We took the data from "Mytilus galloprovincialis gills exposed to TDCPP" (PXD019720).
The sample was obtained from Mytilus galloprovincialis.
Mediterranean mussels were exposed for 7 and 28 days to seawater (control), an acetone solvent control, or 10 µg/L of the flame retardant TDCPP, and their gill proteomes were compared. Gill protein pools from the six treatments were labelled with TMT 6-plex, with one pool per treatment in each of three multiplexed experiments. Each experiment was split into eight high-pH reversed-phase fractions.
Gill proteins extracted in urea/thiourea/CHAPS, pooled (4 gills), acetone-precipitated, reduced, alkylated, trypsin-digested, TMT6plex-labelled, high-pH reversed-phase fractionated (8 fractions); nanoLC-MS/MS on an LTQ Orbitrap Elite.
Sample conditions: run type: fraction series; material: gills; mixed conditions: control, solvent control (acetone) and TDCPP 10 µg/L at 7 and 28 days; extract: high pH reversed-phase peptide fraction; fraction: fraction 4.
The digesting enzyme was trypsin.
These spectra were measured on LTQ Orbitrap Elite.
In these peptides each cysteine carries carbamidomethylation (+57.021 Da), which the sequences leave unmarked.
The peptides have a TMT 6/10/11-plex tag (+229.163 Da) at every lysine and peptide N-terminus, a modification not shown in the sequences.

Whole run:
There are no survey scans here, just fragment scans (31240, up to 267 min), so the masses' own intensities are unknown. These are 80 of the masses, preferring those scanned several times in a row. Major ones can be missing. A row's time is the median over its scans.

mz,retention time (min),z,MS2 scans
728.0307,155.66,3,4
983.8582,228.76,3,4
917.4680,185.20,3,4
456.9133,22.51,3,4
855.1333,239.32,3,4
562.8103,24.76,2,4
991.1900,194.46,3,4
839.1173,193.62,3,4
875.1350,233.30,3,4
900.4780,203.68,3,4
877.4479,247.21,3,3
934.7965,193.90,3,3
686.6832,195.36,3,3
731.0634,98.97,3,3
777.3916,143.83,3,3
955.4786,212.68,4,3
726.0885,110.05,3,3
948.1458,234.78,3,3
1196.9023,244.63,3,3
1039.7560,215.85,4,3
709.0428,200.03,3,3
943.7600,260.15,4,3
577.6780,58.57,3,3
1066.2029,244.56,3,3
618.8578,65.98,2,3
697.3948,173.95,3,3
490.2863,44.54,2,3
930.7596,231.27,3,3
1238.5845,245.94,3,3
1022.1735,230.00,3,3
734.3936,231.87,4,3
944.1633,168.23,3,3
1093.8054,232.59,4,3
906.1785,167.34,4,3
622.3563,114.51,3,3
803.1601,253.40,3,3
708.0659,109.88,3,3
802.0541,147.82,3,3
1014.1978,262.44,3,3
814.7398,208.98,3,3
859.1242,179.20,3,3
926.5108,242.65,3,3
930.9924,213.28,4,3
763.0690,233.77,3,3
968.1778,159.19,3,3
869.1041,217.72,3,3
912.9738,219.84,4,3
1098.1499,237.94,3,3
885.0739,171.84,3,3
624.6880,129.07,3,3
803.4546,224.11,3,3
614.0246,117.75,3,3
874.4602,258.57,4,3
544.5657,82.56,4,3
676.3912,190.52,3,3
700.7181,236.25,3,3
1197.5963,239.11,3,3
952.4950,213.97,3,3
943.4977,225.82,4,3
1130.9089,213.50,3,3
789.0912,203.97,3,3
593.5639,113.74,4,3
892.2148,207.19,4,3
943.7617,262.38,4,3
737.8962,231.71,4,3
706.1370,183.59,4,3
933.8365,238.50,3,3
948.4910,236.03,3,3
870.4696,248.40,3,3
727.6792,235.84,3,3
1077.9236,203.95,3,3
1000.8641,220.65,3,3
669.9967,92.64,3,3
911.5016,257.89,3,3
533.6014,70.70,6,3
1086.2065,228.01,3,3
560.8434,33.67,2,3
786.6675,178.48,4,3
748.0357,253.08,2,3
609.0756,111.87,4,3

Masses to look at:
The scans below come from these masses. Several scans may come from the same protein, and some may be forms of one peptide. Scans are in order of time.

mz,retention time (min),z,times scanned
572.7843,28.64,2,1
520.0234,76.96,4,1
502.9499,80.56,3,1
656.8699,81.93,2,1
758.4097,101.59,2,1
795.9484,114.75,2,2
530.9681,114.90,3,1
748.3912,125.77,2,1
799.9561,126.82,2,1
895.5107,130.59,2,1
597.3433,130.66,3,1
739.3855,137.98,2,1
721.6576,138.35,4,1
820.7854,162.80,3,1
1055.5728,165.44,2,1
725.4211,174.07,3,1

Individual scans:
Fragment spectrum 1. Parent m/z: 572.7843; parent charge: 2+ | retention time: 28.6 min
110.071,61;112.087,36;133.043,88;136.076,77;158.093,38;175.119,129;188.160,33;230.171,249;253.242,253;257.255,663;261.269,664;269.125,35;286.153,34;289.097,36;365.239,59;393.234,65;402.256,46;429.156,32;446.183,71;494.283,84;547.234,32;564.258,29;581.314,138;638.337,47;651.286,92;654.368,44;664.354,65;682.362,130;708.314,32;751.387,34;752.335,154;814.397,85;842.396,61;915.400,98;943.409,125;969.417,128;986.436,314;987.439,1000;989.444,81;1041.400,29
Ions assigned:
| m/z | ion |
|---|---|
| 112.09 | Imm-R-NH3 |
| 133.04 | Imm-C(cam) |
| 136.08 | Imm-Y |
| 158.09 | y1-NH3 |
| 175.12 | y1 |
| 230.17 | whole tag |
| 286.15 | y2-NH3 |
| 365.24 | a1 |
| 393.23 | b1 |
| 446.18 | y3-NH3 |
| 494.28 | b2 |
| 547.23 | y4-NH3 |
| 564.26 | y4 |
| 581.31 | b3 |
| 651.29 | y5 |
| 654.37 | a4 |
| 664.35 | b4-H2O |
| 682.36 | b4 |
| 752.34 | y6 |
| 814.40 | a5 |
| 842.40 | b5 |
Likeliest peptide: YTSTCQR (99%)
Source protein: Apextrin C-terminal domain-containing protein (AM593_05886, A0A3L5TUL4)

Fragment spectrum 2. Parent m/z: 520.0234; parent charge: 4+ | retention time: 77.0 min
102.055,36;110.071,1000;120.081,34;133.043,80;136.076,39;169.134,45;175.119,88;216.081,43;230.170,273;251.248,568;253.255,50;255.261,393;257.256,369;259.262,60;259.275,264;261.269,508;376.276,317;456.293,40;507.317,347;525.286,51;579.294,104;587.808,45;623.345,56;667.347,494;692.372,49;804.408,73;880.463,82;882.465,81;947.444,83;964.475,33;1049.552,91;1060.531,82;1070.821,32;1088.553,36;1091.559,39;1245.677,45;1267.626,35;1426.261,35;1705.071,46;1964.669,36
Ions assigned:
| m/z | ion |
|---|---|
| 110.07 | Imm-H |
| 133.04 | Imm-C(cam) |
| 136.08 | Imm-Y |
| 230.17 | whole tag |
| 376.28 | y1 |
| 507.32 | y2 |
| 579.29 | b3 |
| 587.81 | b8++ |
| 667.35 | y3 |
| 804.41 | y4 |
| 947.44 | b6-NH3 |
| 964.48 | b6 |
| 1060.53 | b7-NH3 |
Likeliest peptide: AYDRDNIPVHCMK (99%)
Source protein: Dynein axonemal heavy chain 7 (MGAL_10B016039, A0A8B6FCI2)

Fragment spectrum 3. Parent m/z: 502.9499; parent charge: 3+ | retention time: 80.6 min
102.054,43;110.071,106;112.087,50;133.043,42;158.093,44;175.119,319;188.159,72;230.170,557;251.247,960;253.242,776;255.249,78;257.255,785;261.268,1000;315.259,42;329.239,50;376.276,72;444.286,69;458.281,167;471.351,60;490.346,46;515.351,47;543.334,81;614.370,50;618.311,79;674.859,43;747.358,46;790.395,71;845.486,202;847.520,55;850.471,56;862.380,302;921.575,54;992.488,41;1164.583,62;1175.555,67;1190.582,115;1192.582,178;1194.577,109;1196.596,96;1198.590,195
Ions assigned:
| m/z | ion |
|---|---|
| 102.05 | Imm-E |
| 112.09 | Imm-R-NH3 |
| 133.04 | Imm-C(cam) |
| 158.09 | y1-NH3 |
| 175.12 | y1 |
| 230.17 | whole tag |
| 315.26 | a1 |
| 458.28 | b2 |
| 515.35 | y2-NH3 |
| 618.31 | b3 |
| 747.36 | b4 |
| 862.38 | b5 |
| 1164.58 | y7 |
Likeliest peptide: LDCEDLKR (90%)
Source protein: Dynein axonemal heavy chain 7 (MGAL_10B016039, A0A8B6FCI2)

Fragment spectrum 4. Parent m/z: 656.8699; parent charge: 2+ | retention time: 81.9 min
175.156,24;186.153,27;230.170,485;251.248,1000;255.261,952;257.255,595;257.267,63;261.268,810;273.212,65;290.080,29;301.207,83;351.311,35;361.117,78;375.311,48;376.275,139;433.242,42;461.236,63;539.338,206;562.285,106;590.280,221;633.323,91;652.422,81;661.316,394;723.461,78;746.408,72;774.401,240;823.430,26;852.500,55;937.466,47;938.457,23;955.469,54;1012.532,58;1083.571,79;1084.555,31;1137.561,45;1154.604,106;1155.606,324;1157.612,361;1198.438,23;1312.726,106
Ions assigned:
| m/z | ion |
|---|---|
| 230.17 | whole tag |
| 273.21 | a1 |
| 301.21 | b1 |
| 361.12 | int. CEA |
| 376.28 | y1 |
| 433.24 | a2 |
| 461.24 | b2 |
| 539.34 | y2 |
| 562.29 | a3 |
| 590.28 | b3 |
| 633.32 | a4 |
| 652.42 | y3 |
| 661.32 | b4 |
| 723.46 | y4 |
| 746.41 | a5 |
| 774.40 | b5 |
| 852.50 | y5 |
| 937.47 | b6 |
| 1012.53 | y6 |
| 1312.73 | precursor |
Likeliest peptide: ACEAIYK (99%)
Source protein: Uncharacterized protein (MGAL_10B077751, A0A8B6DVR6)

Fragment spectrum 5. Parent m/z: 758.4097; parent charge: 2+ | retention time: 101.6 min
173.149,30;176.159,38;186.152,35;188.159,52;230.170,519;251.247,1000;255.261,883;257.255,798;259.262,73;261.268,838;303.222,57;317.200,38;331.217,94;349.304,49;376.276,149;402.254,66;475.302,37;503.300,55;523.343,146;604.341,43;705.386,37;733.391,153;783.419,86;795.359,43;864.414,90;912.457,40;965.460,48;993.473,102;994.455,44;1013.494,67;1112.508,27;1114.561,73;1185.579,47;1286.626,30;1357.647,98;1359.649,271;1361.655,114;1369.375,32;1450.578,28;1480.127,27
Ions assigned:
| m/z | ion |
|---|---|
| 230.17 | whole tag |
| 303.22 | a1 |
| 331.22 | b1 |
| 376.28 | y1 |
| 402.25 | b2 |
| 475.30 | a3 |
| 503.30 | b3 |
| 523.34 | y2 |
| 604.34 | b4 |
| 733.39 | b5 |
| 783.42 | y4 |
| 912.46 | y5 |
| 993.47 | b7 |
| 1114.56 | y7 |
Likeliest peptide: TATTEMEFK (99%)
Source protein: Uncharacterized protein (MGAL_10B091240, A0A8B6BMA1)

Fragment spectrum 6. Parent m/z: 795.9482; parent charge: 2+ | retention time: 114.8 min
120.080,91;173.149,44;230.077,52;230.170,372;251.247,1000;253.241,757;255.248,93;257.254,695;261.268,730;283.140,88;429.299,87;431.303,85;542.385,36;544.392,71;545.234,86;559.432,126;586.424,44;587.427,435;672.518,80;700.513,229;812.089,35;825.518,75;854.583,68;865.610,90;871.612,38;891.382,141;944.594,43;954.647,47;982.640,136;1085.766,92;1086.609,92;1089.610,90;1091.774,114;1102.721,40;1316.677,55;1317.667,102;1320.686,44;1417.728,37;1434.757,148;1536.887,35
Ions assigned:
| m/z | ion |
|---|---|
| 120.08 | Imm-F |
| 230.17 | whole tag |
| 559.43 | a1 |
| 587.43 | b1 |
| 672.52 | a2 |
| 700.51 | b2 |
| 854.58 | b4 |
| 891.38 | y8 |
| 954.65 | a5 |
| 982.64 | b5 |
Likeliest peptide: KLPGQFDNDV (90%)
Source protein: Cytochrome b-c1 complex subunit 8 (MGAL_10B082329, A0A8B6EZJ9)

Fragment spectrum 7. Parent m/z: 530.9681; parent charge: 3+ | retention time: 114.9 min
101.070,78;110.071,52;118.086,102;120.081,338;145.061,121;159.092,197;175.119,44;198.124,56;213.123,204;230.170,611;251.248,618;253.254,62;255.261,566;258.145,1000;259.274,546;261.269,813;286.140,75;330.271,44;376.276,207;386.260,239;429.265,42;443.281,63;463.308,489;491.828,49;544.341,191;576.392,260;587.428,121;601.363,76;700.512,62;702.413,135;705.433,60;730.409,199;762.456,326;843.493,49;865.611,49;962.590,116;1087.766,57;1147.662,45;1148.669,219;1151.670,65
Ions assigned:
| m/z | ion |
|---|---|
| 101.07 | Imm-Q |
| 118.09 | y1 |
| 120.08 | Imm-F |
| 230.17 | whole tag |
| 491.83 | b5++ |
| 587.43 | b1 |
| 700.51 | b2 |
Likeliest peptide: KLPGQFDNDV (90%)
Source protein: Cytochrome b-c1 complex subunit 8 (MGAL_10B082329, A0A8B6EZJ9)

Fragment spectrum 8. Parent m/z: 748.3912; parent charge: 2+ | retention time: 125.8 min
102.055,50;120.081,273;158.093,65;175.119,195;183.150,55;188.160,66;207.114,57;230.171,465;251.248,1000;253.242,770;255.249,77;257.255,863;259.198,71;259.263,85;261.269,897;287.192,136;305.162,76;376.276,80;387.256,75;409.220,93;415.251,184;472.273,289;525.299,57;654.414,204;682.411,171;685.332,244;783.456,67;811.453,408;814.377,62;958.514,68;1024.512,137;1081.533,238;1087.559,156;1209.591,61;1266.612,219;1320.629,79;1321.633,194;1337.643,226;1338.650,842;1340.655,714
Ions assigned:
| m/z | ion |
|---|---|
| 102.06 | Imm-E |
| 120.08 | Imm-F |
| 158.09 | y1-NH3 |
| 175.12 | y1 |
| 230.17 | whole tag |
| 259.20 | a1 |
| 287.19 | b1 |
| 305.16 | y2-NH3 |
| 387.26 | a2 |
| 409.22 | y3 |
| 415.25 | b2 |
| 472.27 | b3 |
| 654.41 | a5 |
| 682.41 | b5 |
| 685.33 | y5 |
| 783.46 | a6 |
| 811.45 | b6 |
| 814.38 | y6 |
| 958.51 | b7 |
| 1024.51 | y8 |
| 1081.53 | y9 |
| 1087.56 | b8 |
| 1209.59 | y10 |
Likeliest peptide: GQGPIEFESFR (99%)
Source protein: Dynein axonemal heavy chain 7 (MGAL_10B016039, A0A8B6FCI2)

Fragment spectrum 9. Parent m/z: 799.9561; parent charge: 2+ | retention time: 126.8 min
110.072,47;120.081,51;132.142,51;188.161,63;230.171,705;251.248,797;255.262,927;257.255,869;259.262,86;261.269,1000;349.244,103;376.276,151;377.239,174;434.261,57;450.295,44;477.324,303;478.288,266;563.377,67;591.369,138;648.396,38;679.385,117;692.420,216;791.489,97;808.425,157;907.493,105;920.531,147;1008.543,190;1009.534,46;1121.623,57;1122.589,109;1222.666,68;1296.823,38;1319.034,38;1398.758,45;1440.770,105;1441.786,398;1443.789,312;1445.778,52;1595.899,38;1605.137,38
Ions assigned:
| m/z | ion |
|---|---|
| 120.08 | Imm-F |
| 230.17 | whole tag |
| 349.24 | a1 |
| 376.28 | y1 |
| 377.24 | b1 |
| 450.30 | a2 |
| 477.32 | y2 |
| 478.29 | b2 |
| 563.38 | a3 |
| 591.37 | b3 |
| 679.39 | y4 |
| 692.42 | b4 |
| 791.49 | b5 |
| 808.43 | y5 |
| 907.49 | y6 |
| 920.53 | b6 |
| 1008.54 | y7 |
| 1121.62 | y8 |
| 1122.59 | b8 |
| 1222.67 | y9 |
Likeliest peptide: FTITVESDTK (99%)
Source protein: Uncharacterized protein (MGAL_10B091240, A0A8B6BMA1)

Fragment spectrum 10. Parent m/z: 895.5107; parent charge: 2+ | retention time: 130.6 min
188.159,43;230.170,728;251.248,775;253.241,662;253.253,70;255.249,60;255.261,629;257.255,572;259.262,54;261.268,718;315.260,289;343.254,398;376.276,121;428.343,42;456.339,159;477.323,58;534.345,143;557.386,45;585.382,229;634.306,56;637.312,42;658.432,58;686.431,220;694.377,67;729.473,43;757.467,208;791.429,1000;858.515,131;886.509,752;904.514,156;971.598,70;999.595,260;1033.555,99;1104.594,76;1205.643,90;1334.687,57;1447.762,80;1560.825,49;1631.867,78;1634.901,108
Ions assigned:
| m/z | ion |
|---|---|
| 230.17 | whole tag |
| 315.26 | a1 |
| 343.25 | b1 |
| 376.28 | y1 |
| 428.34 | a2 |
| 456.34 | b2 |
| 477.32 | y2 |
| 534.35 | y3 |
| 557.39 | a3 |
| 585.38 | b3 |
| 658.43 | a4 |
| 686.43 | b4 |
| 694.38 | y4 |
| 729.47 | a5 |
| 757.47 | b5 |
| 791.43 | y5 |
| 858.52 | a6 |
| 886.51 | b6 |
| 904.51 | y6 |
| 971.60 | a7 |
| 999.60 | b7 |
| 1033.56 | y7 |
| 1104.59 | y8 |
| 1205.64 | y9 |
| 1334.69 | y10 |
| 1447.76 | y11 |
Likeliest peptide: IIETAELPCGTK (99%)
Source protein: Uncharacterized protein (MGAL_10B091240, A0A8B6BMA1)

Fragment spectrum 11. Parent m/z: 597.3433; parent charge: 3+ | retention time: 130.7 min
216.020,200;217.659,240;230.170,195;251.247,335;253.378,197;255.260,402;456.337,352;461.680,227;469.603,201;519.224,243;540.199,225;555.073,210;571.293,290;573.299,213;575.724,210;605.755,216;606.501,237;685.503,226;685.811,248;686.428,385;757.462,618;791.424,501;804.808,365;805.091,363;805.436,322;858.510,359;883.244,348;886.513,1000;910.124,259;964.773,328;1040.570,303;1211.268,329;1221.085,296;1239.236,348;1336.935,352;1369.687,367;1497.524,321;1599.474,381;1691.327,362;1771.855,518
The same neutral mass as scan 10, at another charge and at about the same time. The peaks in common include scan 10's b2, b4, b5, b6 and y5.
Ions assigned:
| m/z | ion |
|---|---|
| 230.17 | whole tag |
| 456.34 | b2 |
| 686.43 | b4 |
| 757.46 | b5 |
| 791.42 | y5 |
| 858.51 | a6 |
| 886.51 | b6 |
Likeliest peptide: IIETAELPCGTK (90%)
Source protein: Uncharacterized protein (MGAL_10B091240, A0A8B6BMA1)

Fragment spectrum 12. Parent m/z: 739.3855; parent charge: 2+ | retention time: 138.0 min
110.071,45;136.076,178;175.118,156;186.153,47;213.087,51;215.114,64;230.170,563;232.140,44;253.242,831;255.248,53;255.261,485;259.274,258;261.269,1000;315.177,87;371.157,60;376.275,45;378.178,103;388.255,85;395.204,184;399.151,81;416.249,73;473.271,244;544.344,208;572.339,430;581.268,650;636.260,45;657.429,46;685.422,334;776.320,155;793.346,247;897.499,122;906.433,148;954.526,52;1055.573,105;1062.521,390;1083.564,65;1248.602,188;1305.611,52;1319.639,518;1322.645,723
Ions assigned:
| m/z | ion |
|---|---|
| 136.08 | Imm-Y |
| 175.12 | y1 |
| 213.09 | int. PD |
| 215.11 | y2-NH3 |
| 230.17 | whole tag |
| 232.14 | y2 |
| 378.18 | y3-NH3 |
| 388.26 | a1 |
| 395.20 | y3 |
| 399.15 | int. PDGE |
| 416.25 | b1 |
| 473.27 | b2 |
| 544.34 | a3 |
| 572.34 | b3 |
| 581.27 | y5 |
| 657.43 | a4 |
| 685.42 | b4 |
| 776.32 | y7-NH3 |
| 793.35 | y7 |
| 897.50 | b6 |
| 906.43 | y8 |
| 954.53 | b7 |
| 1055.57 | a8 |
| 1062.52 | y10 |
| 1083.56 | b8 |
Likeliest peptide: WGVLPDGEYGR (99%)
Source protein: a variant or close relative of Apextrin C-terminal domain-containing protein (AM593_05886, A0A3L5TUL4)

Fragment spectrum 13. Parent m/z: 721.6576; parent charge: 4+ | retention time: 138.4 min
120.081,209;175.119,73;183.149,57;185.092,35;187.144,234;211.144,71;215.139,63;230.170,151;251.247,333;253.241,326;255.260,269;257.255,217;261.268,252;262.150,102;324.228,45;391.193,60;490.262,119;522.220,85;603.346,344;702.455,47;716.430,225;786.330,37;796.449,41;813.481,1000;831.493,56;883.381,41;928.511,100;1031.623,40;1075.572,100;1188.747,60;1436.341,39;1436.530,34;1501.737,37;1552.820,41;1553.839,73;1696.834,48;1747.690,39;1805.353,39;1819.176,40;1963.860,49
Ions assigned:
| m/z | ion |
|---|---|
| 120.08 | Imm-F |
| 175.12 | y1 |
| 183.15 | int. PL-CO |
| 211.14 | int. PL |
| 230.17 | whole tag |
| 262.15 | y2 |
| 324.23 | int. PLL |
| 391.19 | y3 |
| 490.26 | y4 |
| 522.22 | int. PPPDD |
| 603.35 | y5 |
| 702.46 | b2 |
| 716.43 | y6 |
| 796.45 | y7-NH3 |
| 813.48 | y7 |
| 831.49 | b3 |
| 928.51 | y8 |
| 1075.57 | y9 |
| 1188.75 | b4 |
| 1501.74 | y13 |
Likeliest peptide: KDEKPPPDDVFDPLLVESR (99%)
Source protein: Uncharacterized protein (MGAL_10B077751, A0A8B6DVR6)

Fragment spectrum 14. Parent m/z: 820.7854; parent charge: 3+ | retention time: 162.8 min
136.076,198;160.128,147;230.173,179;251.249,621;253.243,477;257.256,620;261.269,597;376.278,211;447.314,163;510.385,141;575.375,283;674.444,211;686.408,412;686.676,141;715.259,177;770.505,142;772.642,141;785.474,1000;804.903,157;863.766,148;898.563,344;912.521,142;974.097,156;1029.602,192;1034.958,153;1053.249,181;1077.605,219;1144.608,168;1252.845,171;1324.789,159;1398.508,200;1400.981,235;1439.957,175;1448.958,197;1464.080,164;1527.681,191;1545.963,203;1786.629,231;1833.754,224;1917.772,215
Ions assigned:
| m/z | ion |
|---|---|
| 230.17 | whole tag |
| 376.28 | y1 |
| 447.31 | y2 |
| 575.38 | y3 |
| 674.44 | y4 |
| 686.41 | b5 |
| 785.47 | b6 |
| 898.56 | b7 |
| 1029.60 | b8 |
| 1144.61 | y8 |
Likeliest peptide: QAGTVVLMLSSPEEDVQAK (99%)
Source protein: Uncharacterized protein (MGAL_10B077751, A0A8B6DVR6)

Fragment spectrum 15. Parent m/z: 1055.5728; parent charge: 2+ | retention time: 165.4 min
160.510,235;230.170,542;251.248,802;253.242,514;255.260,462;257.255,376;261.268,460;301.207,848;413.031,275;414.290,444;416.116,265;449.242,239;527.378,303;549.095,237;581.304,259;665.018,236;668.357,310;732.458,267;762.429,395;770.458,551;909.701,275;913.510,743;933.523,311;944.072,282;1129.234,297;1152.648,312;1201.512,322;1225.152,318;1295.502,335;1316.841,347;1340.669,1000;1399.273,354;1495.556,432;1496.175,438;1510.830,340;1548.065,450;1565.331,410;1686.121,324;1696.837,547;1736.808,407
Ions assigned:
| m/z | ion |
|---|---|
| 230.17 | whole tag |
| 301.21 | b1 |
| 414.29 | b2 |
| 527.38 | b3 |
| 668.36 | int. PTIINE |
| 770.46 | b5 |
| 913.51 | y8 |
| 933.52 | b6 |
| 1340.67 | y11 |
| 1696.84 | y14 |
Likeliest peptide: AILQDYYTPTIINEAR (90%)
Source protein: Dynein axonemal heavy chain 7 (MGAL_10B016039, A0A8B6FCI2)

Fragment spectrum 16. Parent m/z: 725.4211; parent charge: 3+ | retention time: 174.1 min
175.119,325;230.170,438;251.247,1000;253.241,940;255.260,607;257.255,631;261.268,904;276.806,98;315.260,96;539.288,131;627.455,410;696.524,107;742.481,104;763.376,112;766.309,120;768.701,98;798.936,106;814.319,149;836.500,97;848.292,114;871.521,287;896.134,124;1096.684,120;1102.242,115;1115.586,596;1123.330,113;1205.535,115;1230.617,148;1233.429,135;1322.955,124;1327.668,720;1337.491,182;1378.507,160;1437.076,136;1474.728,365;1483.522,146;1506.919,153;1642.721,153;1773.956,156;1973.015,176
Ions assigned:
| m/z | ion |
|---|---|
| 175.12 | y1 |
| 230.17 | whole tag |
| 315.26 | a1 |
| 627.46 | y5 |
| 742.48 | y6 |
| 871.52 | y7 |
| 1115.59 | y9 |
| 1230.62 | y10 |
| 1327.67 | y11 |
| 1474.73 | y12 |
| 1773.96 | b11 |
Likeliest peptide: LKFPDEDEDILLLR (99%)
Source protein: Dynein axonemal heavy chain 7 (MGAL_10B016039, A0A8B6FCI2)

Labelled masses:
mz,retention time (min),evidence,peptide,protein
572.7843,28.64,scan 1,YTSTCQR,Apextrin C-terminal domain-containing protein (A0A3L5TUL4)
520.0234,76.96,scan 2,AYDRDNIPVHCMK,Dynein axonemal heavy chain 7 (A0A8B6FCI2)
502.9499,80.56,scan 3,LDCEDLKR,Dynein axonemal heavy chain 7 (A0A8B6FCI2)
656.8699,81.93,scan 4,ACEAIYK,Uncharacterized protein (A0A8B6DVR6)
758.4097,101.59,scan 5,TATTEMEFK,Uncharacterized protein (A0A8B6BMA1)
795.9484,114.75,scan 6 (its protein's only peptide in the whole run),KLPGQFDNDV,Cytochrome b-c1 complex subunit 8 (A0A8B6EZJ9) (rests on one peptide)
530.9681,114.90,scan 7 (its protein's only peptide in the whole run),KLPGQFDNDV,Cytochrome b-c1 complex subunit 8 (A0A8B6EZJ9) (rests on one peptide)
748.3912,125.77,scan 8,GQGPIEFESFR,Dynein axonemal heavy chain 7 (A0A8B6FCI2)
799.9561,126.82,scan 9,FTITVESDTK,Uncharacterized protein (A0A8B6BMA1)
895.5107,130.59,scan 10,IIETAELPCGTK,Uncharacterized protein (A0A8B6BMA1)
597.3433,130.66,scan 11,IIETAELPCGTK,Uncharacterized protein (A0A8B6BMA1)
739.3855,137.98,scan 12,WGVLPDGEYGR,a variant or close relative of Apextrin C-terminal domain-containing protein (A0A3L5TUL4)
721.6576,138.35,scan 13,KDEKPPPDDVFDPLLVESR,Uncharacterized protein (A0A8B6DVR6)
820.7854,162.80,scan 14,QAGTVVLMLSSPEEDVQAK,Uncharacterized protein (A0A8B6DVR6)
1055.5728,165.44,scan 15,AILQDYYTPTIINEAR,Dynein axonemal heavy chain 7 (A0A8B6FCI2)
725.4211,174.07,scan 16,LKFPDEDEDILLLR,Dynein axonemal heavy chain 7 (A0A8B6FCI2)

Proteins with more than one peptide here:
- Scans 1 and 12: 2 peptides of Apextrin C-terminal domain-containing protein (AM593_05886, A0A3L5TUL4) or of its close relatives.
- Scans 2, 3, 8, 15 and 16: 5 peptides of Dynein axonemal heavy chain 7 (MGAL_10B016039, A0A8B6FCI2). These scans cover residues 262-272, 498-505, 1504-1517, 2734-2746 and 3639-3654 of its 4006 residues.
- Scans 4, 13 and 14: 3 peptides of Uncharacterized protein (MGAL_10B077751, A0A8B6DVR6). These scans cover residues 46-90 of its 136 residues.
- Scans 5, 9, 10 and 11: 3 peptides of Uncharacterized protein (MGAL_10B091240, A0A8B6BMA1). These scans cover residues 37-45, 85-94 and 121-132 of its 140 residues.